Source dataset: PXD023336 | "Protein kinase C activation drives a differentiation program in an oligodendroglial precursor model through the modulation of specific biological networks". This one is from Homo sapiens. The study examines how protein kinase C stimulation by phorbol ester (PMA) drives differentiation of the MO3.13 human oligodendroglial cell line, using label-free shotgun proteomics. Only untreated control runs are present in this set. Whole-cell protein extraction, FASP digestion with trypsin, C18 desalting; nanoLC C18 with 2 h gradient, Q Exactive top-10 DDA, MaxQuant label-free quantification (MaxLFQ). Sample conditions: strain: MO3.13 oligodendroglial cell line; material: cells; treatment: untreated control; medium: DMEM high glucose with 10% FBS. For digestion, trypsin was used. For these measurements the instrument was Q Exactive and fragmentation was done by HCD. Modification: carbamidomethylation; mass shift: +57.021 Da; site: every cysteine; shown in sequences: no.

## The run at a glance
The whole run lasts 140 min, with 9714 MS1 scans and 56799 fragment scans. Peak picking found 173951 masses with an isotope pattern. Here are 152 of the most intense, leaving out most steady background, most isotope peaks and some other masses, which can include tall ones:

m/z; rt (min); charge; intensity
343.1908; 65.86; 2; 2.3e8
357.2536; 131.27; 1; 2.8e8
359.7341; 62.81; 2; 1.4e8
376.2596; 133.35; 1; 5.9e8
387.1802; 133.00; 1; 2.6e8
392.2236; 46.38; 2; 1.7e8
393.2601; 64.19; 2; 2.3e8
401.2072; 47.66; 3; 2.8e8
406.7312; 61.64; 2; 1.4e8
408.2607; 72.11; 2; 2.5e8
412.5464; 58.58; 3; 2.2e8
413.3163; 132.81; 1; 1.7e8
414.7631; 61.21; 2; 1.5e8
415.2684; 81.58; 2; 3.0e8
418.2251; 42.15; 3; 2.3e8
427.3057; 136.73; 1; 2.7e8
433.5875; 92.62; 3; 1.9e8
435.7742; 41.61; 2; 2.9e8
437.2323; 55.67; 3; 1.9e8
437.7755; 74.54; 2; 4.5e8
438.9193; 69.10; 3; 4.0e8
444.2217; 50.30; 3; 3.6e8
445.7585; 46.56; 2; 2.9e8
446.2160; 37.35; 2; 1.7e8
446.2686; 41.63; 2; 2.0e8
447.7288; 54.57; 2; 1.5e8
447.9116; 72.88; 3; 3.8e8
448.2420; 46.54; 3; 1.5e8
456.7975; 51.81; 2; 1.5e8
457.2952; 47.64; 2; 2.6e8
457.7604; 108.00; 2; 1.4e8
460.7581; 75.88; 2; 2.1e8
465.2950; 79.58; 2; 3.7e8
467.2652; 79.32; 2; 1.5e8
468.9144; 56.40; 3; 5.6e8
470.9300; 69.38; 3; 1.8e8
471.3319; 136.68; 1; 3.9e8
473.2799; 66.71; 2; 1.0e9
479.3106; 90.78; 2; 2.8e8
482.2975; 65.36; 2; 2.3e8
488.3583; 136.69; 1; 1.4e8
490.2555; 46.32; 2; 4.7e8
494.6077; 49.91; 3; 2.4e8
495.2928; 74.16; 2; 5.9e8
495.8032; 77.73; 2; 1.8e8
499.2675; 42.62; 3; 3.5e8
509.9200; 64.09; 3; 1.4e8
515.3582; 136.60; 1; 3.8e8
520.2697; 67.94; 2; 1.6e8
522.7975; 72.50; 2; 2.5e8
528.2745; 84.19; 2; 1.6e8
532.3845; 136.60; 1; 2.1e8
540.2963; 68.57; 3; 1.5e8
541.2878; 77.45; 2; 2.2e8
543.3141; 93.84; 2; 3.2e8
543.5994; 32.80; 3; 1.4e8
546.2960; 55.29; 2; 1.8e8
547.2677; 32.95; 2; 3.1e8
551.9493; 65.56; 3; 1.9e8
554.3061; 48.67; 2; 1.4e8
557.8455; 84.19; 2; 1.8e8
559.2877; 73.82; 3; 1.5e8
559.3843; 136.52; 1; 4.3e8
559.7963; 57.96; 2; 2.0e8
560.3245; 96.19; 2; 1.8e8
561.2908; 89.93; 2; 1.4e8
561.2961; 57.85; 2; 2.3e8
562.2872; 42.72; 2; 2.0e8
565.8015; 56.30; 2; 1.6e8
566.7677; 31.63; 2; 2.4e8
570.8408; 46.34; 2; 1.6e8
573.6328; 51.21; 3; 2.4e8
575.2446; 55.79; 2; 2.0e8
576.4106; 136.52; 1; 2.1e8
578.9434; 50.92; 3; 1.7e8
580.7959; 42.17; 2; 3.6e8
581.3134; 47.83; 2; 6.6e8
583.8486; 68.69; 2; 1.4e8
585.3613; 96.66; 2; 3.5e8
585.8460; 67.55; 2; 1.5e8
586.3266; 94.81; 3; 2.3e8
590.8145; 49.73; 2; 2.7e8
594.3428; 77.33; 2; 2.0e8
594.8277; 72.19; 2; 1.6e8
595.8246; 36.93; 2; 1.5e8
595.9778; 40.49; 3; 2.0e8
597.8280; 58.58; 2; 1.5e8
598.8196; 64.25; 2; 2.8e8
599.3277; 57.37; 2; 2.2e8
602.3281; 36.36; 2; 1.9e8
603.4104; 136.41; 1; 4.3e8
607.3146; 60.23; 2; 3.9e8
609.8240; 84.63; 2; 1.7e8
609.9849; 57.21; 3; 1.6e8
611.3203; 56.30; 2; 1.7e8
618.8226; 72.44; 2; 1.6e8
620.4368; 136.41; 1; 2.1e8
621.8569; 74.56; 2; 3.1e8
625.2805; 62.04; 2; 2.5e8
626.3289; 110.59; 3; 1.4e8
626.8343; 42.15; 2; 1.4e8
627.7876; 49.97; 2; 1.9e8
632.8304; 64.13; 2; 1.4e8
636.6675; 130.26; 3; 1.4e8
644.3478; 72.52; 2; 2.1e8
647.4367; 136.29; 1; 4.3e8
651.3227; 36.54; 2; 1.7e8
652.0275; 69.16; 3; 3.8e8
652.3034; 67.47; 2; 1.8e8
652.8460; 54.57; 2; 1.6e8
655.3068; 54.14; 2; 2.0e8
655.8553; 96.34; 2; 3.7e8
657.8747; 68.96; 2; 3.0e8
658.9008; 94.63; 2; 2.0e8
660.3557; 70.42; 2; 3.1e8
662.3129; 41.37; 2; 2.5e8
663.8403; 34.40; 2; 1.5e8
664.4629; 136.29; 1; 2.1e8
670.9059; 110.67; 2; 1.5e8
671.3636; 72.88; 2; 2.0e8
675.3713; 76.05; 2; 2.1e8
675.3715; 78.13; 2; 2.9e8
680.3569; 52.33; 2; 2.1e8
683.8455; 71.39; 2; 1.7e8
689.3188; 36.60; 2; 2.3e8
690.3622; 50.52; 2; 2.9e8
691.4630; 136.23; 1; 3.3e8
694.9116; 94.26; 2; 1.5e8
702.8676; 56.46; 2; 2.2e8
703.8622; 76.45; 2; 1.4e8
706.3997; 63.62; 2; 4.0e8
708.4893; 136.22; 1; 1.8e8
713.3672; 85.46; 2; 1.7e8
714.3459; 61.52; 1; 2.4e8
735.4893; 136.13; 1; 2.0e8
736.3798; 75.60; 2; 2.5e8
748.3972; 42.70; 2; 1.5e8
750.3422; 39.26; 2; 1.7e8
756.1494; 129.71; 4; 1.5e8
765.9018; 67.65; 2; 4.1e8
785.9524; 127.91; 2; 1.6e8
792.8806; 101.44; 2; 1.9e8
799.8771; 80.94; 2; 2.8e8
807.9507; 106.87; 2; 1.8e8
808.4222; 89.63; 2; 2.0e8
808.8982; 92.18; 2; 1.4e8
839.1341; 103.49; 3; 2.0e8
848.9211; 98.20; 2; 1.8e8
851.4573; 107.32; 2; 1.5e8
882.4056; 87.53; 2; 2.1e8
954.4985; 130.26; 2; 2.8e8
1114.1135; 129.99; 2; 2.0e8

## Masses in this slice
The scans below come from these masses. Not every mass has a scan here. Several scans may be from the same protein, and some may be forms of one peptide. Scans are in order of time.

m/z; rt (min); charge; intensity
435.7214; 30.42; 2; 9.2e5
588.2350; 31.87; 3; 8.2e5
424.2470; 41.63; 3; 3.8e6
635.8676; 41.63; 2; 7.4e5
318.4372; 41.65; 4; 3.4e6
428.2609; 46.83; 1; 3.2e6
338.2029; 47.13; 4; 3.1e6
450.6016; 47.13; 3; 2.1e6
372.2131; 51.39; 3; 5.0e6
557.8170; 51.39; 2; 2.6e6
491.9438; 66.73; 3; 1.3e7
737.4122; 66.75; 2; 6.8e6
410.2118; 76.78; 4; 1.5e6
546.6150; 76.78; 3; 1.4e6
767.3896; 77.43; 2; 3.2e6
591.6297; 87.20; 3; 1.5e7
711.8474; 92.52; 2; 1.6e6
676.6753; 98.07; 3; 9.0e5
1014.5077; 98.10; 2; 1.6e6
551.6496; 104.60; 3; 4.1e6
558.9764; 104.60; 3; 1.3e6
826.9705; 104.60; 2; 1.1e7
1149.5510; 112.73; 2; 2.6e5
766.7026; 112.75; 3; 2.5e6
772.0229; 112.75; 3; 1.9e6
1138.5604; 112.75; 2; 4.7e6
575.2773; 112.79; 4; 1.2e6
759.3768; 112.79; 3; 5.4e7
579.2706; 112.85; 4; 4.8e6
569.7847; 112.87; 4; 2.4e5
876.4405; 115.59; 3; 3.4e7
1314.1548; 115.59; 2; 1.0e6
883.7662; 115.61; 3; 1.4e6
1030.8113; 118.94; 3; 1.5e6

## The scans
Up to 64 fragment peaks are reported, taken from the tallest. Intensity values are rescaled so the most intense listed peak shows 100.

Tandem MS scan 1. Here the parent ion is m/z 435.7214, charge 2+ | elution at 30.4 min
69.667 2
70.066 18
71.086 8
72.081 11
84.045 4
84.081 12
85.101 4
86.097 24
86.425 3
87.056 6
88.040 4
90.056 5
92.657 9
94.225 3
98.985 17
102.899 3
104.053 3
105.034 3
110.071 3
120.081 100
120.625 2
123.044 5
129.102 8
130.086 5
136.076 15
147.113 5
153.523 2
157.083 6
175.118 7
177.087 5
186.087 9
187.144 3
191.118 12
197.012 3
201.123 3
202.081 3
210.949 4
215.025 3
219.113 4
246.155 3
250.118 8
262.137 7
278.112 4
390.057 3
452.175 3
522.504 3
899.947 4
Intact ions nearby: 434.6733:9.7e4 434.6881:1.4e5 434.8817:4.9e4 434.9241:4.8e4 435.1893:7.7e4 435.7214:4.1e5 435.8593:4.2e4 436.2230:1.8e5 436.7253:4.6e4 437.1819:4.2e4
Match: SNFIFDK, 75%
Source protein: Pannexin-2 (PANX2, Q96RD6), if the peptide is right
Assigned peaks:
mz,ion
84.081,imm K-NH3
86.097,imm L/I
87.056,imm N
88.040,imm D
120.081,imm F
129.102,y1-H2O+
130.086,y1-NH3+
147.113,y1+
202.081,b2+
262.137,y2+

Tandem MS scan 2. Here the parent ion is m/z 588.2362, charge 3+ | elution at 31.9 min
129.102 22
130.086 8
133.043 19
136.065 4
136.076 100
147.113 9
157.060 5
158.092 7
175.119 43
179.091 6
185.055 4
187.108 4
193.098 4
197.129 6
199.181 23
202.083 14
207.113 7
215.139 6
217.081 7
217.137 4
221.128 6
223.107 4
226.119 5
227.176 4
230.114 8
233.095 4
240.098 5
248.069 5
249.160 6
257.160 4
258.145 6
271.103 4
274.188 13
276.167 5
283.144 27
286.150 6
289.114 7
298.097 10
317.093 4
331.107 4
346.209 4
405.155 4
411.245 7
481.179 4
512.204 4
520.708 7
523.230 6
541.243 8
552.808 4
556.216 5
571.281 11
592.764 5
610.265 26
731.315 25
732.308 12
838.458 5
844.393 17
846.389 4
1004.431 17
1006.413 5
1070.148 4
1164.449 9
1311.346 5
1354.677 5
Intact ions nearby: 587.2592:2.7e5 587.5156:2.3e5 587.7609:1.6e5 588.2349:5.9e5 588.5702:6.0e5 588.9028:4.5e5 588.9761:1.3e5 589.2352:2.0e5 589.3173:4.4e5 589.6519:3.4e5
Match: FYSNSCCLCCHVR, 99%
Source protein: Lysosomal-associated transmembrane protein 4B (LAPTM4B, Q86VI4)
Assigned peaks:
mz,ion
133.043,imm C(cam)
136.076,imm Y
158.092,y1-NH3+
175.119,y1+
202.083,internal SN
248.069,internal SC
257.160,y2-NH3+
271.103,internal SNS-H2O
274.188,y2+
283.144,a2+
289.114,internal SNS
298.097,internal CH
411.245,y3+
512.204,b4+
571.281,y4+
731.315,y5+
844.393,y6+
1004.431,y7+
1164.449,y8+

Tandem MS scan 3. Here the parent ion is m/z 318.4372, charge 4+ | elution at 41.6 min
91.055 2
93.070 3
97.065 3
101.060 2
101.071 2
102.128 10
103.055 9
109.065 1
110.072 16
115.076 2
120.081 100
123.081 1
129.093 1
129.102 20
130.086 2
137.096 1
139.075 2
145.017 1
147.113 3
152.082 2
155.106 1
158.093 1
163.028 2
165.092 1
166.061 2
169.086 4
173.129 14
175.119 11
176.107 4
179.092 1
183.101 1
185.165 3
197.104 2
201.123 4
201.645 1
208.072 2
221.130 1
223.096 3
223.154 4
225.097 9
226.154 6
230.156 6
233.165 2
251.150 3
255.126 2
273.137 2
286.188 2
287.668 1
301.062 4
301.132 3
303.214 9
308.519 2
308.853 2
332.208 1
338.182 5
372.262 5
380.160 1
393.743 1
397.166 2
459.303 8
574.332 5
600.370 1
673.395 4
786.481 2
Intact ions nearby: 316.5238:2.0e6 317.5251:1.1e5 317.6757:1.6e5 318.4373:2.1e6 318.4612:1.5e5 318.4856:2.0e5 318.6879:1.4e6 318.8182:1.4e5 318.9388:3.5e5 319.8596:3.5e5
Match: FLSHLVDGVKR, 99%
Source protein: Exportin-7 (XPO7, Q9UIA9)
Assigned peaks:
mz,ion
110.072,imm H
120.081,imm F
158.093,y1-NH3+
173.129,internal LS-CO
175.119,y1+
197.104,internal SH-CO
201.123,internal LS
201.645,y3++
223.154,internal HL-CO
225.097,internal SH
230.156,y4++
233.165,a2+
251.150,internal HL
286.188,y2-NH3+
287.668,y5++
303.214,y2+
308.519,y8+++
338.182,internal LSH
393.743,y7++
459.303,y4+
574.332,y5+
673.395,y6+
786.481,y7+

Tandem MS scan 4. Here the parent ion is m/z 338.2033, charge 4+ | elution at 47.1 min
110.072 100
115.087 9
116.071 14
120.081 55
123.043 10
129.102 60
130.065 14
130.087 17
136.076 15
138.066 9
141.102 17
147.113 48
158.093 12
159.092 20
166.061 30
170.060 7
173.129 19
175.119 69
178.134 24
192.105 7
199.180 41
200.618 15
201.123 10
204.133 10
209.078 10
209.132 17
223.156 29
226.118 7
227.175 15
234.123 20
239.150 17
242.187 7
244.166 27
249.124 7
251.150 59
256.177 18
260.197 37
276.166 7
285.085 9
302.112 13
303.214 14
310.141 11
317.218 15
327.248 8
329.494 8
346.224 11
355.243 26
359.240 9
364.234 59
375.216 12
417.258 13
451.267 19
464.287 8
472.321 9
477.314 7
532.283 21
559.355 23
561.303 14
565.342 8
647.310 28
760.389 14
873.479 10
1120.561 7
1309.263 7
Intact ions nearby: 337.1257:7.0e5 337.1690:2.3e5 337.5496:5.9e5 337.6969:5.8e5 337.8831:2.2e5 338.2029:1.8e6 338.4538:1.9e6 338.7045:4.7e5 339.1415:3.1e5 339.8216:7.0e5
Match: LLHIIIDDNKR, 99%
Source protein: Condensin complex subunit 3 (NCAPG, Q9BPX3)
Assigned peaks:
mz,ion
110.072,imm H
158.093,y1-NH3+
175.119,y1+
199.180,a2+
200.618,y3-NH3++
209.132,y3++
227.175,b2+
303.214,y2+
346.224,b3-H2O+
364.234,b3+
375.216,y9+++
417.258,y3+
477.314,b4+
532.283,y4+
647.310,y5+
760.389,y6+
873.479,y7+

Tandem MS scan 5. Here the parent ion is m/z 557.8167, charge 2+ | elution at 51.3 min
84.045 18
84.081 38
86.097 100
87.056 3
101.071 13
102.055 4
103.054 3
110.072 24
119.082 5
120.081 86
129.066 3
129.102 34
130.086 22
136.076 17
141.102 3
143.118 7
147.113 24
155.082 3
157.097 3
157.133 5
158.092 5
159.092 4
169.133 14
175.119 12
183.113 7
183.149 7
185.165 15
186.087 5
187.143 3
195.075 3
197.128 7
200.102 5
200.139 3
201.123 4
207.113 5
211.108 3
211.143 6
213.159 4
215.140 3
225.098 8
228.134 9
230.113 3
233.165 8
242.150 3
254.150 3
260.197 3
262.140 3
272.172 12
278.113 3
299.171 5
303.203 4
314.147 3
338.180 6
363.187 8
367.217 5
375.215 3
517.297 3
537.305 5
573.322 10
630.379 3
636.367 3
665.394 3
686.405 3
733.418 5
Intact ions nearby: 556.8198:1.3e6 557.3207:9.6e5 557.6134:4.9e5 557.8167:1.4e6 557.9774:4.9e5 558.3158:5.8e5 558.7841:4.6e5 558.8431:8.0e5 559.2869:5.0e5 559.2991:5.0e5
Against scan 3, this peptide measures about 156.10 Da lighter. Shifted by that mass: scan 3's y2+ to 147.113 (y1+ here), y4+ to 303.203 (y3+ here), y6+ to 517.297 (y5+ here), y7+ to 630.379 (y6+ here).
Match: FLSHLVDGVK, 85%; or YLAHLEQLK, 5%
Source protein: Exportin-7 (XPO7, Q9UIA9)
Assigned peaks for the first candidate:
mz,ion
84.081,imm K-NH3
86.097,imm L/I
110.072,imm H
120.081,imm F
129.102,y1-H2O+
130.086,y1-NH3+
147.113,y1+
157.097,internal GV
183.113,internal LS-H2O
185.165,internal LV-CO
201.123,internal LS
213.159,internal LV
225.098,internal SH
233.165,a2+
303.203,y3+
338.180,internal LSH
375.215,y7-H2O++
517.297,y5+
630.379,y6+

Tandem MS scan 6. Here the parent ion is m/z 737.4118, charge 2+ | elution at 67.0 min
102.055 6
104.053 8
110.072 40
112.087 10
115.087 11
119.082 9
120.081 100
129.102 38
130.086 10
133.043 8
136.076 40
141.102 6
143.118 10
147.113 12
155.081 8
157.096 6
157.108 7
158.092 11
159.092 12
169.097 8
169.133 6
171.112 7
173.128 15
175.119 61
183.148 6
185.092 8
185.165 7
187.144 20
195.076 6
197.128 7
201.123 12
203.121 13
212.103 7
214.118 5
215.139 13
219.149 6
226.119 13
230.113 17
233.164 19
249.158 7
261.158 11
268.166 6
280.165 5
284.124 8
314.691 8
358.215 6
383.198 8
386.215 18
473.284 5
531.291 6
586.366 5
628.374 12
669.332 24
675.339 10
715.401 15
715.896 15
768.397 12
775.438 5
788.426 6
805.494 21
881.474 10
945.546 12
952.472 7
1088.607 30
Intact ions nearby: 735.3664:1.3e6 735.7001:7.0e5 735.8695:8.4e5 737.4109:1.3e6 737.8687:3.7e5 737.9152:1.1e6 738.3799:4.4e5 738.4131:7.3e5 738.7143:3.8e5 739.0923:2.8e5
Match: TQRPADVIFATVR, 99%
Source protein: DNA replication licensing factor MCM7 (MCM7, P33993)
Assigned peaks:
mz,ion
112.087,imm R-NH3
120.081,imm F
157.108,y1-H2O+
158.092,y1-NH3+
175.119,y1+
212.103,b2-H2O+
230.113,b2+
284.124,internal PAD
358.215,a3+
386.215,b3+
669.332,b6+
768.397,b7+
805.494,y7+
881.474,b8+
1088.607,y10+

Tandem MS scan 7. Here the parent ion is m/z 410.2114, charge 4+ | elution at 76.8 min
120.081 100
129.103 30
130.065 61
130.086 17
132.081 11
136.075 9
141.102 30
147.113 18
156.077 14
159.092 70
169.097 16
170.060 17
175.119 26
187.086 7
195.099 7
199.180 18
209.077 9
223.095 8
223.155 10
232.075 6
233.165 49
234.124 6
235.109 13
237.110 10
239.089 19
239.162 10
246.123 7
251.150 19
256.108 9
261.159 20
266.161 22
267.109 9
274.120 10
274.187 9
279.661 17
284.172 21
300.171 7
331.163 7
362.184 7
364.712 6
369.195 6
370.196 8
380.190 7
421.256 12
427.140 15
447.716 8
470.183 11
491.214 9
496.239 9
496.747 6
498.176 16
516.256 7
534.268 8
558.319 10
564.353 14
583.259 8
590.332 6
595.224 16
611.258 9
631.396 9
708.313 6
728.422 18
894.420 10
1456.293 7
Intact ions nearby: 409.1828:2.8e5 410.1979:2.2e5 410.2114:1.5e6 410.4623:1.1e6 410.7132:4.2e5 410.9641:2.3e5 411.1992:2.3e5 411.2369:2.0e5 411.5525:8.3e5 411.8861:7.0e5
Match: FLWSLPACEHLHK, 99%
Source protein: Homeobox protein SIX2 (SIX2, Q9NPC8)
Assigned peaks:
mz,ion
120.081,imm F
129.103,y1-H2O+
130.086,y1-NH3+
147.113,y1+
159.092,imm W
233.165,a2+
261.159,b2+
266.161,y2-H2O+
284.172,y2+
331.163,y8+++
362.184,internal EHL-H2O
380.190,internal EHL
427.140,internal CEH
447.716,y7++
496.239,y8++
498.176,internal ACEH
516.256,b4-H2O+
534.268,b4+
595.224,internal PACEH
708.313,internal PACEHL
894.420,y7+

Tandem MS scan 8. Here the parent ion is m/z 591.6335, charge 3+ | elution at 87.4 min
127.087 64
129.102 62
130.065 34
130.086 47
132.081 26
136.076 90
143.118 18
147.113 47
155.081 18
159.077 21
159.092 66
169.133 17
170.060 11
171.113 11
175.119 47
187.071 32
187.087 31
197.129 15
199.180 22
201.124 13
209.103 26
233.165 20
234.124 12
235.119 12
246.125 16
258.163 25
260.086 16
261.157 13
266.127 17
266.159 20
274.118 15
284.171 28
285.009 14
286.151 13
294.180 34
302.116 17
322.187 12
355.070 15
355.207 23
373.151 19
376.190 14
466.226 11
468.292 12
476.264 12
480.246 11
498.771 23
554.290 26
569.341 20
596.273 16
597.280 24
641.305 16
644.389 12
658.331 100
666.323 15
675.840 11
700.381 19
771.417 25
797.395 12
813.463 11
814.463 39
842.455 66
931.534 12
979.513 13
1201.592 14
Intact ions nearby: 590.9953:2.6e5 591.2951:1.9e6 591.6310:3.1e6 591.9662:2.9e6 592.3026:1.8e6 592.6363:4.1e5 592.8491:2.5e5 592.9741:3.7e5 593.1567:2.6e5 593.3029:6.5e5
Match: RCILDLAHQWGEFK, 99%
Source protein: Branched-chain-amino-acid aminotransferase, cytosolic (BCAT1, P54687)
Assigned peaks:
mz,ion
129.102,y1-H2O+
130.086,y1-NH3+
147.113,y1+
159.092,imm W
294.180,y2+
322.187,internal LAH
373.151,internal WGE
466.226,y7++
480.246,y4+
554.290,b9++
641.305,b5-NH3+
658.331,b5+
666.323,y5+
675.840,b11++
771.417,b6+
814.463,a7+
842.455,b7+
979.513,b8+
Looks chimeric with: VWDAVSGDELMTLAHK, 3+, precursor 591.30. Ions: y2+ 284.171, y3+ 355.207, y4+ 468.292, y5+ 569.341, y6+ 700.381, y7+ 813.463, y11+ 1201.592

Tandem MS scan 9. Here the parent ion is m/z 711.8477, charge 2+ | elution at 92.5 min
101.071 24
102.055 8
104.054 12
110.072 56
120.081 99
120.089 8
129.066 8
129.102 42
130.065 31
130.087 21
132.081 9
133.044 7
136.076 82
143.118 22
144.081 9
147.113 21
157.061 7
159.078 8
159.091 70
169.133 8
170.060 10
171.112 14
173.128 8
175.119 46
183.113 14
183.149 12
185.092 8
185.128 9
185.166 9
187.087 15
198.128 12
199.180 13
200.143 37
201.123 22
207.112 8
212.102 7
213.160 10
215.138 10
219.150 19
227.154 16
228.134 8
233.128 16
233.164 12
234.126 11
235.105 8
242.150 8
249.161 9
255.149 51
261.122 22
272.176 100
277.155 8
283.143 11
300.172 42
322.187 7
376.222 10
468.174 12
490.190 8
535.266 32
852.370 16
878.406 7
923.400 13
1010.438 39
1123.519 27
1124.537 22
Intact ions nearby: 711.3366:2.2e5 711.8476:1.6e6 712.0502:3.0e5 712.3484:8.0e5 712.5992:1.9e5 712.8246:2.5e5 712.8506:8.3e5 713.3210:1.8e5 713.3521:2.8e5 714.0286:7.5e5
Match: WLISAAMDCSIR, 99%
Source protein: WD repeat-containing protein 36 (WDR36, Q8NI36)
Assigned peaks:
mz,ion
104.054,imm M
133.044,imm C(cam)
159.091,imm W
175.119,y1+
272.176,a2+
300.172,b2+
535.266,y4+
852.370,y7+
923.400,y8+
1010.438,y9+
1123.519,y10+

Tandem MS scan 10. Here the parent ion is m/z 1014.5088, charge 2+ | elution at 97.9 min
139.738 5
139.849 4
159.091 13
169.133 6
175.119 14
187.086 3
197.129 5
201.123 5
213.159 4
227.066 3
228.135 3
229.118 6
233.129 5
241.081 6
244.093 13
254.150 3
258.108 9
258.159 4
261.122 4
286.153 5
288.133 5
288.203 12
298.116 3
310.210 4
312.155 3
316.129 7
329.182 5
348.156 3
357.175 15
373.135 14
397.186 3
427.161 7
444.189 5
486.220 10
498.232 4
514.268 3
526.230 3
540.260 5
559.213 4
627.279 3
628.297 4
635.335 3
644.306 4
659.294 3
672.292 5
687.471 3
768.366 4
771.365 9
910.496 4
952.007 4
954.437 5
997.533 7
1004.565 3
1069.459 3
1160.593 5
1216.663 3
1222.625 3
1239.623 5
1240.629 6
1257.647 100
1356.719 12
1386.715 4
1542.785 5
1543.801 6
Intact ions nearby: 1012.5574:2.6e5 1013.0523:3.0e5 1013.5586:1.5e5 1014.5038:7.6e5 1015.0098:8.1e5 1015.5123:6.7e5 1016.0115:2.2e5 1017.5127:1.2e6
Match: LDQEWVPYSTSASLYIR, 99%
Source protein: Branched-chain-amino-acid aminotransferase, cytosolic (BCAT1, P54687)
Assigned peaks:
mz,ion
159.091,imm W
169.133,internal VP-CO
175.119,y1+
197.129,internal VP
201.123,a2+
229.118,b2+
233.129,internal PY-CO
244.093,internal DQ
258.108,internal QE
258.159,internal WV-CO
261.122,internal PY
286.153,internal WV
288.133,internal EW-CO
288.203,y2+
298.116,internal EW-H2O
316.129,internal EW
329.182,a3+
348.156,internal PYS
357.175,b3+
373.135,internal DQE
444.189,internal QEW
486.220,b4+
559.213,internal DQEW
644.306,a5+
672.292,b5+
771.365,b6+
910.496,y8+
997.533,y9+
1160.593,y10+
1239.623,y11-H2O+
1240.629,y11-NH3+
1257.647,y11+
1356.719,y12+
1542.785,y13+
1543.801,y13+ isotope

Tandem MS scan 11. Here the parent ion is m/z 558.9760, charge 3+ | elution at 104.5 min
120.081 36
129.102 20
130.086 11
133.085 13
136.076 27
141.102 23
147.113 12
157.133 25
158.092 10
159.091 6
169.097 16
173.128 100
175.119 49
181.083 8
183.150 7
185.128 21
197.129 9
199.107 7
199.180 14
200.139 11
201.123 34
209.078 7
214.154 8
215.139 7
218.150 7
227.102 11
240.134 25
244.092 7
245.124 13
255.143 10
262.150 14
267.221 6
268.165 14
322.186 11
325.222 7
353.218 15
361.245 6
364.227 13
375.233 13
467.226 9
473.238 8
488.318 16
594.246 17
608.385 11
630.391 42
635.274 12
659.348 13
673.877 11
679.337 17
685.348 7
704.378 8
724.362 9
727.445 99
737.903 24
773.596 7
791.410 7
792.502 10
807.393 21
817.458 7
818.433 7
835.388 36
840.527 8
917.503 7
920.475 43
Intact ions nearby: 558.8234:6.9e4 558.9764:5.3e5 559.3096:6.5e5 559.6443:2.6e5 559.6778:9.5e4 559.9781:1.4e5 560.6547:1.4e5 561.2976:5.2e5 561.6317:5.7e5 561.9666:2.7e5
Match: SLEQNIQLPAALLSR + a sodium ion in place of a proton (+21.982 Da) (site open), 90%
Source protein: DNA replication licensing factor MCM7 (MCM7, P33993)
Assigned peaks:
mz,ion
141.102,internal PA-CO
157.133,internal AL-CO
158.092,y1-NH3+
169.097,internal PA
173.128,a2+
175.119,y1+
185.128,internal AL
201.123,b2+
240.134,internal PAA
245.124,y2-NH3+
262.150,y2+
353.218,internal LPAA
364.227,y7++
375.233,y3+
488.318,y4+
594.246,b5+
630.391,y6+
727.445,y7+
737.903,y13++
807.393,a7+
835.388,b7+
840.527,y8+

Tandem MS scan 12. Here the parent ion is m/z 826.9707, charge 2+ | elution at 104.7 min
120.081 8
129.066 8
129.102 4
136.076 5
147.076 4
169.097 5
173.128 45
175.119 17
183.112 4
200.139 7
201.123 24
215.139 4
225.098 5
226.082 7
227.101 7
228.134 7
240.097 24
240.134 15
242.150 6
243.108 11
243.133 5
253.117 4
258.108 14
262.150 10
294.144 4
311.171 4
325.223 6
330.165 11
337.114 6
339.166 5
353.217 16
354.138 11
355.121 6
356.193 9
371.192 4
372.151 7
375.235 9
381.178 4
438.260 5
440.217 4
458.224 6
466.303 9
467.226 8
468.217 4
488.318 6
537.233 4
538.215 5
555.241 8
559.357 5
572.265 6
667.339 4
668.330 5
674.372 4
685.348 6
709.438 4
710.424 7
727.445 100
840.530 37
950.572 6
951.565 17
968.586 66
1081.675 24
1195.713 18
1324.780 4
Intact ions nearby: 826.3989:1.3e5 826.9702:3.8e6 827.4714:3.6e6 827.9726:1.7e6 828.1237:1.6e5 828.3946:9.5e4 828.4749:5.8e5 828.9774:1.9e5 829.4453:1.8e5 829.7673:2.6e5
Against scan 11, this peptide measures about 21.98 Da lighter. Recurring here: scan 11's b2+, y1+, y2+, y3+, y4+, y7+ and y8+. Shifted by that mass: that scan's b5+ to 572.265.
Match: SLEQNIQLPAALLSR, 99%
Source protein: DNA replication licensing factor MCM7 (MCM7, P33993)
Assigned peaks:
mz,ion
169.097,internal PA
173.128,a2+
175.119,y1+
183.112,b2-H2O+
200.139,internal NI-CO
201.123,b2+
215.139,internal LE-CO
228.134,internal NI
240.097,internal EQ-H2O
240.134,internal PAA
242.150,internal IQ
243.108,internal QN
243.133,internal LE
258.108,internal EQ
262.150,y2+
330.165,b3+
353.217,internal LPAA
354.138,internal EQN-H2O
356.193,internal QNI
371.192,internal LEQ
372.151,internal EQN
375.235,y3+
440.217,b4-H2O+
458.224,b4+
466.303,internal PAALL
488.318,y4+
555.241,b5-NH3+
559.357,y5+
572.265,b5+
667.339,b6-H2O+
668.330,b6-NH3+
685.348,b6+
709.438,y7-H2O+
710.424,y7-NH3+
727.445,y7+
840.530,y8+
950.572,y9-H2O+
951.565,y9-NH3+
968.586,y9+
1081.675,y10+
1195.713,y11+

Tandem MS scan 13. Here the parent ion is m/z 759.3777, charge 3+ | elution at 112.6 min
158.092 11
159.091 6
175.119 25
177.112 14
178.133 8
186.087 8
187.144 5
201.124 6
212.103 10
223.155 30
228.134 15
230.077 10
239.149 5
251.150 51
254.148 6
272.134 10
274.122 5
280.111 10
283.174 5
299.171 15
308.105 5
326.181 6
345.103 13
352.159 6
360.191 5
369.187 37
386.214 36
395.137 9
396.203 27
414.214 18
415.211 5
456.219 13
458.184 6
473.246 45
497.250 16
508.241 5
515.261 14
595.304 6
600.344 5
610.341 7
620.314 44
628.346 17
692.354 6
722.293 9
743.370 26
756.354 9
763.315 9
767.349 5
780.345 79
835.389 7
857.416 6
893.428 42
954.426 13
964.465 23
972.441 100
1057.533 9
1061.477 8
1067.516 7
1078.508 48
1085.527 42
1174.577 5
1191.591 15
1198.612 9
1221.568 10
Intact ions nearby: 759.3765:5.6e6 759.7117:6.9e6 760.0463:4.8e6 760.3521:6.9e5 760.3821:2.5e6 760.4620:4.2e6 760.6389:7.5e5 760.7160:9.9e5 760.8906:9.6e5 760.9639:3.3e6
Match: HLYTLDGGDIINALCFSPNR, 99%
Source protein: Small ribosomal subunit protein RACK1 (RACK1, P63244)
Assigned peaks:
mz,ion
158.092,y1-NH3+
175.119,y1+
186.087,internal NA
212.103,internal PN
223.155,a2+
228.134,internal IN
230.077,internal DGG
251.150,b2+
272.134,y2-NH3+
274.122,internal LC
280.111,internal CF-CO
299.171,internal INA
308.105,internal CF
345.103,internal DGGD
369.187,y3-NH3+
386.214,y3+
395.137,internal CFS
396.203,b3-H2O+
414.214,b3+
456.219,y4-NH3+
473.246,y4+
497.250,b4-H2O+
515.261,b4+
620.314,y5+
628.346,b5+
692.354,b13++
743.370,b6+
763.315,y6-NH3+
780.345,y6+
857.416,b8+
893.428,y7+
954.426,b9-H2O+
964.465,y8+
972.441,b9+
1057.533,a10+
1061.477,y9-NH3+
1067.516,b10-H2O+
1078.508,y9+
1085.527,b10+
1191.591,y10+
1198.612,b11+

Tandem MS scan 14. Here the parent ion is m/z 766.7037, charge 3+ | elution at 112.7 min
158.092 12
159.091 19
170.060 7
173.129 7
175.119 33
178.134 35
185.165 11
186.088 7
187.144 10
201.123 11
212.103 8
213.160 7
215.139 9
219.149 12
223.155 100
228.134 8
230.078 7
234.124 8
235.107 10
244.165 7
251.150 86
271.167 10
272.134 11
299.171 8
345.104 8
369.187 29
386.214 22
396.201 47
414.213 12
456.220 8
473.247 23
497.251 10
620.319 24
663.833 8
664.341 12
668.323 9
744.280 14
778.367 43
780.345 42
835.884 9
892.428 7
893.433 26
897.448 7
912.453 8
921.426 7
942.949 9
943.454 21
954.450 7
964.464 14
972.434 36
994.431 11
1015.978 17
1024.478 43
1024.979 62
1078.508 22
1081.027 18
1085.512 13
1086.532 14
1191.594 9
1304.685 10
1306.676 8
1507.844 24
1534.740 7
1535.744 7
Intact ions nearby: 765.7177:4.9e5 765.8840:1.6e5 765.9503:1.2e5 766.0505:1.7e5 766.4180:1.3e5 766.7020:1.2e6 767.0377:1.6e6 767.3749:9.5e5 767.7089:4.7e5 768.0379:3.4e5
Relative to scan 13, this peptide measures about 21.98 Da heavier. Shared peaks include scan 13's y3+, y4+, y5+, y6+, y7+, y8+, y9+ and y10+. Shifted by that mass: that scan's b9+ to 994.431.
Match: HLYTLDGGDIINALCFSPNR, carrying a sodium ion in place of a proton (+21.982 Da) at an undetermined site, 90%
Source protein: Small ribosomal subunit protein RACK1 (RACK1, P63244)
Assigned peaks:
mz,ion
158.092,y1-NH3+
175.119,y1+
186.088,internal NA
187.144,internal TL-CO
212.103,internal PN
215.139,internal TL
223.155,a2+
228.134,internal IN
230.078,internal DGG
235.107,internal FS
251.150,b2+
272.134,y2-NH3+
299.171,internal INA
369.187,y3-NH3+
386.214,y3+
396.201,b3-H2O+
414.213,b3+
456.220,y4-NH3+
473.247,y4+
497.251,b4-H2O+
620.319,y5+
778.367,y14++
780.345,y6+
835.884,y15++
892.428,y16++
893.433,y7+
942.949,y17++
964.464,y8+
994.431,b9+
1015.978,y18-NH3++
1024.478,y18++
1024.979,y18++ isotope
1078.508,y9+
1081.027,y19++
1191.594,y10+
1304.685,y11+

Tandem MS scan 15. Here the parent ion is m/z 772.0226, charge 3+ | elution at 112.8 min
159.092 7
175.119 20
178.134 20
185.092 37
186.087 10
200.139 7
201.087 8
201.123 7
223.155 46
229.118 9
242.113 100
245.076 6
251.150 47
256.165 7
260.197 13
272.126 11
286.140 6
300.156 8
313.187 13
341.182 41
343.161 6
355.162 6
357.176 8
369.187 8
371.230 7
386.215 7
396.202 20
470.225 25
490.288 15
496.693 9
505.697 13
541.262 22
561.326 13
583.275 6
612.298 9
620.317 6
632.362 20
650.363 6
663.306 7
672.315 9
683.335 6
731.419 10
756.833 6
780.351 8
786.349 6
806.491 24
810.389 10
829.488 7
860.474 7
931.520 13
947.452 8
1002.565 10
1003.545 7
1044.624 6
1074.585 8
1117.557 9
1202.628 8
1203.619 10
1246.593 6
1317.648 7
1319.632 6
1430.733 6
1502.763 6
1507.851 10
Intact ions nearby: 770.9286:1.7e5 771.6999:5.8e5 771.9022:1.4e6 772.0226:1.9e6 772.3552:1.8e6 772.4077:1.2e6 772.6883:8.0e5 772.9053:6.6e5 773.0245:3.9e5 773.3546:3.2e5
Match: HLYTLDGGDIINALCFSPNR and a calcium ion in place of two protons (+37.947 Da), position not fixed by the fragments, 40%
Source protein: Small ribosomal subunit protein RACK1 (RACK1, P63244), if the peptide is right
Assigned peaks:
mz,ion
175.119,y1+
223.155,a2+
251.150,b2+
286.140,internal LDG
343.161,internal LDGG
369.187,y3-NH3+
386.215,y3+
396.202,b3-H2O+
496.693,b9-H2O++
505.697,b9++
620.317,y5+
780.351,y6+
786.349,y14++
947.452,y8-NH3+

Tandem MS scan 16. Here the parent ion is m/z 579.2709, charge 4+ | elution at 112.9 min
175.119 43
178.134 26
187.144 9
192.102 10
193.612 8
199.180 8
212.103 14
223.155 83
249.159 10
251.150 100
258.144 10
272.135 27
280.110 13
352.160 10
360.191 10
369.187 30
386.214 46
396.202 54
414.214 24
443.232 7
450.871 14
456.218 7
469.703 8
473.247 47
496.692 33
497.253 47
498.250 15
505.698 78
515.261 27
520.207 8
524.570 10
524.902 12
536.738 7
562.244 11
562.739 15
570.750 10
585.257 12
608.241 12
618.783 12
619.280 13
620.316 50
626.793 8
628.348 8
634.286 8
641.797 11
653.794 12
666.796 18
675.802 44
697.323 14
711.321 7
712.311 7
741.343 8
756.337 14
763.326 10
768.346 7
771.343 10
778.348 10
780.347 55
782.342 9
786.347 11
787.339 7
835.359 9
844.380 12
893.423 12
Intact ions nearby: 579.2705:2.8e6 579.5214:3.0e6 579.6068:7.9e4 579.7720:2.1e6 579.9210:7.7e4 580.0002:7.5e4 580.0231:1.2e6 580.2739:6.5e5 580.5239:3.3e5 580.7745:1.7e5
Against scan 13, this peptide measures about 37.94 Da heavier. Recurring here: scan 13's b4+, b5+, y1+, y3+, y4+, y5+, y6+ and y7+. Moved by the same mass, divided by the ion's charge: that scan's b13++ to 711.321.
Match: HLYTLDGGDIINALCFSPNR, carrying a calcium ion in place of two protons (+37.947 Da) at an undetermined site, 90%
Source protein: Small ribosomal subunit protein RACK1 (RACK1, P63244)
Assigned peaks:
mz,ion
175.119,y1+
193.612,y3++
212.103,internal PN
223.155,a2+
251.150,b2+
272.135,y2-NH3+
369.187,y3-NH3+
386.214,y3+
396.202,b3-H2O+
414.214,b3+
456.218,y4-NH3+
473.247,y4+
496.692,b9-H2O++
497.253,b4-H2O+
505.698,b9++
515.261,b4+
562.244,b10++
618.783,b11++
619.280,b11++ isotope
620.316,y5+
628.348,b5+
666.796,b12-H2O++
675.802,b12++
711.321,b13++
763.326,y6-NH3+
780.347,y6+
786.347,y14++
835.359,y15-NH3++
893.423,y7+

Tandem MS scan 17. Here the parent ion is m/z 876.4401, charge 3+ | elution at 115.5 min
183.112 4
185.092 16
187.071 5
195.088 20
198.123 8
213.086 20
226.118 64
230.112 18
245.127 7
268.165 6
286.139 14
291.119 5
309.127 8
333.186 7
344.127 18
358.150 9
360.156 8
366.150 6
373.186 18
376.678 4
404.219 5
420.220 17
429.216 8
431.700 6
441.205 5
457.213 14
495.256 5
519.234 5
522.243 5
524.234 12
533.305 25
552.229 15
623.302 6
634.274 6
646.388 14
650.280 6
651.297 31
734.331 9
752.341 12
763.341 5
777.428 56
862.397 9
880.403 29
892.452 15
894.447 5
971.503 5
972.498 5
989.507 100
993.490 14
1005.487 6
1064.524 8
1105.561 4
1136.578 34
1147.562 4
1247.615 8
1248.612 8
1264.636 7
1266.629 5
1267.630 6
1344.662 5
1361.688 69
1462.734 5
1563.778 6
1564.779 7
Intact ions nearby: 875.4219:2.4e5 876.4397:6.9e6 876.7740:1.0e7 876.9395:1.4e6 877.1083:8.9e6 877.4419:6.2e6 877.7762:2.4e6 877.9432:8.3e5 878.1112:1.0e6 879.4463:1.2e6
Match: GHNGWVTQIATTPQFPDMILSASR, 99%
Source protein: Small ribosomal subunit protein RACK1 (RACK1, P63244)
Assigned peaks:
mz,ion
185.092,internal PD-CO
195.088,b2+
198.123,internal PQ-CO
213.086,internal PD
226.118,internal PQ
230.112,internal TQ
245.127,y2-NH3+
291.119,b3-H2O+
309.127,b3+
333.186,y3+
344.127,internal PDM
358.150,internal NGW
360.156,internal FPD
366.150,b4+
373.186,internal PQF
376.678,b7++
420.220,y4+
431.700,b8-H2O++
457.213,internal PDMI
495.256,y9++
524.234,a5+
533.305,y5+
552.229,b5+
623.302,a6+
634.274,b6-NH3+
646.388,y6+
651.297,b6+
734.331,b7-H2O+
752.341,b7+
777.428,y7+
862.397,b8-H2O+
880.403,b8+
892.452,y8+
971.503,y9-H2O+
972.498,y9-H2O+ isotope
989.507,y9+
993.490,b9+
1064.524,b10+
1136.578,y10+
1147.562,b11-H2O+
1247.615,y11-NH3+
1248.612,b12-H2O+
1264.636,y11+
1266.629,b12+
1344.662,y12-NH3+
1361.688,y12+
1462.734,y13+
1563.778,y14+
1564.779,y14+ isotope
Looks chimeric with: VGEVTYVELLMDAEGK, 2+, precursor 876.94. Ions: b3+ 286.139, y6+ 650.280, y9+ 1005.487, y11+ 1267.630

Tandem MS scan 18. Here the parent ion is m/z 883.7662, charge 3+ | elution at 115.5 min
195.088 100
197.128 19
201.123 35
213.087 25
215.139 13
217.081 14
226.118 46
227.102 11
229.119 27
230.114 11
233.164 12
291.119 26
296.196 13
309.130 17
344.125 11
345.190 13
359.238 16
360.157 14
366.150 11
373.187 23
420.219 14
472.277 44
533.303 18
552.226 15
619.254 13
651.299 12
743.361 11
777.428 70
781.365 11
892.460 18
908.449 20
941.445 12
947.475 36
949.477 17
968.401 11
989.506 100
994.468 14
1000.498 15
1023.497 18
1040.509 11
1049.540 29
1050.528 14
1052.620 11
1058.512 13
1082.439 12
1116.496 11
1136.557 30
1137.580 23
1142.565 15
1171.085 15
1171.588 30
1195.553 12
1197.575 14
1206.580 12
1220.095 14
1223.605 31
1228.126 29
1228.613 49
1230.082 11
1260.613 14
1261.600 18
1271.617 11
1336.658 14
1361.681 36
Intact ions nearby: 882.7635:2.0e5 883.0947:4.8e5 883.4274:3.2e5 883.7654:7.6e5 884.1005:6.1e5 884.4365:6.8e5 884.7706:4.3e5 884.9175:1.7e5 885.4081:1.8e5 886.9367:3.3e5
Match: none found

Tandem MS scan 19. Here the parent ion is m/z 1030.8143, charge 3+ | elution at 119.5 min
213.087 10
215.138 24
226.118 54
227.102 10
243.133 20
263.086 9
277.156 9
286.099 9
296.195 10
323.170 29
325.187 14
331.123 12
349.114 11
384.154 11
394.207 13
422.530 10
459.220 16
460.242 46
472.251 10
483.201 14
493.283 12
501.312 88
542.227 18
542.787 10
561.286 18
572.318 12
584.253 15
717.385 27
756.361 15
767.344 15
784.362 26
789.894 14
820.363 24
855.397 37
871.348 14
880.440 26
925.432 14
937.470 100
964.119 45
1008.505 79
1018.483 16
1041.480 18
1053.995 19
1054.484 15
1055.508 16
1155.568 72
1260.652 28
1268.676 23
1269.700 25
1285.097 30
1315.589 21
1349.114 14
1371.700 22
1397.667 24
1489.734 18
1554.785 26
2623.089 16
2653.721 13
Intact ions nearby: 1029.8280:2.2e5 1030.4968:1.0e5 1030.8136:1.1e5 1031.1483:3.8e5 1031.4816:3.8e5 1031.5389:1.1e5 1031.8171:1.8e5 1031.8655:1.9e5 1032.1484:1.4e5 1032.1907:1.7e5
Match: AEPPQCTSLAWSADGQTLFAGYTDNLVR with a sodium ion in place of a proton (+21.982 Da) (unlocalised), 40%
Source protein: Small ribosomal subunit protein RACK1 (RACK1, P63244), if the peptide is right
Assigned peaks:
mz,ion
215.138,internal TL
226.118,internal PQ
227.102,internal EP
323.170,internal PPQ
331.123,internal TDN
349.114,internal CTS
483.201,internal PPQC
501.312,y4+
717.385,y6+
871.348,b8+
880.440,y7+
925.432,y17++
937.470,y8+
964.119,y26+++
1008.505,y9+
1018.483,y18++
1053.995,y19++
1155.568,y10+
1268.676,y11+
1554.785,y14+

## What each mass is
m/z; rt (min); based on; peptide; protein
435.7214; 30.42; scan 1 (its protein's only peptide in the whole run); SNFIFDK (uncertain); PANX2, if the peptide is right (rests on one peptide)
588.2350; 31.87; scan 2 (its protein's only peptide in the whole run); FYSNSCCLCCHVR; LAPTM4B (rests on one peptide)
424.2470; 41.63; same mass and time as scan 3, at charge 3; FLSHLVDGVKR; XPO7
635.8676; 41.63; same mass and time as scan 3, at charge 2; FLSHLVDGVKR; XPO7
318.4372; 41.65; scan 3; FLSHLVDGVKR; XPO7
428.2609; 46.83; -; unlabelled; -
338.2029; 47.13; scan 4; LLHIIIDDNKR; NCAPG
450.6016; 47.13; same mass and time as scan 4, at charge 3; LLHIIIDDNKR; NCAPG
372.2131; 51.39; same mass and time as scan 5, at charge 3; FLSHLVDGVK; XPO7
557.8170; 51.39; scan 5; FLSHLVDGVK; XPO7
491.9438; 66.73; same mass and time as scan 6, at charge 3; TQRPADVIFATVR; MCM7
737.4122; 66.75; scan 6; TQRPADVIFATVR; MCM7
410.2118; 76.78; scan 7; FLWSLPACEHLHK; SIX2
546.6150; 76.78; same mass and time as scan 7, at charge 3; FLWSLPACEHLHK; SIX2
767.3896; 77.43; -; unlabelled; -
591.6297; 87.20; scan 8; RCILDLAHQWGEFK; BCAT1
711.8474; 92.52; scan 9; WLISAAMDCSIR; WDR36
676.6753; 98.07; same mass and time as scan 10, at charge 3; LDQEWVPYSTSASLYIR; BCAT1
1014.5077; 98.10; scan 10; LDQEWVPYSTSASLYIR; BCAT1
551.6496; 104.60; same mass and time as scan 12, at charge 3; SLEQNIQLPAALLSR; MCM7
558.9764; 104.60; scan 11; SLEQNIQLPAALLSR with a sodium ion in place of a proton (+21.982 Da) (unlocalised); MCM7
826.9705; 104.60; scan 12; SLEQNIQLPAALLSR; MCM7
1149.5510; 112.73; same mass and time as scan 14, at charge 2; HLYTLDGGDIINALCFSPNR + a sodium ion in place of a proton (+21.982 Da) (site open); RACK1
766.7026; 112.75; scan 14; HLYTLDGGDIINALCFSPNR with a sodium ion in place of a proton (+21.982 Da); the site is not settled; RACK1
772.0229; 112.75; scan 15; HLYTLDGGDIINALCFSPNR with a calcium ion in place of two protons (+37.947 Da) (unlocalised) (only a guess); RACK1, if the peptide is right
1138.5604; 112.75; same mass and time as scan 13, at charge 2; HLYTLDGGDIINALCFSPNR; RACK1
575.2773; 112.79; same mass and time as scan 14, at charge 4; HLYTLDGGDIINALCFSPNR with a sodium ion in place of a proton (+21.982 Da) (unlocalised); RACK1
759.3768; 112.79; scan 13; HLYTLDGGDIINALCFSPNR; RACK1
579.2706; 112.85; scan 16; HLYTLDGGDIINALCFSPNR plus a calcium ion in place of two protons (+37.947 Da), site not determined; RACK1
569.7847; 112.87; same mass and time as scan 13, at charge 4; HLYTLDGGDIINALCFSPNR; RACK1
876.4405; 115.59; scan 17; GHNGWVTQIATTPQFPDMILSASR; RACK1
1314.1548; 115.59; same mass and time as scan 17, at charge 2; GHNGWVTQIATTPQFPDMILSASR; RACK1
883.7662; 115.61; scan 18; unlabelled; -
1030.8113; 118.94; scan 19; AEPPQCTSLAWSADGQTLFAGYTDNLVR, carrying a sodium ion in place of a proton (+21.982 Da) at an undetermined site (only a guess); RACK1, if the peptide is right

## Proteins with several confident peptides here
- Scans 3 and 5: 2 peptides of Exportin-7 (XPO7, Q9UIA9). These scans cover residues 303-313 of its 1087 residues.
- Scans 6, 11 and 12: 2 peptides of DNA replication licensing factor MCM7 (MCM7, P33993). These scans cover residues 500-514 and 654-666 of its 719 residues.
- Scans 8 and 10: 2 peptides of Branched-chain-amino-acid aminotransferase, cytosolic (BCAT1, P54687). These scans cover residues 147-163 and 292-305 of its 386 residues.
- Scans 13, 14, 16 and 17: 2 peptides of Small ribosomal subunit protein RACK1 (RACK1, P63244). These scans cover residues 13-36 and 226-245 of its 317 residues. Scans 15 and 19 may belong here too.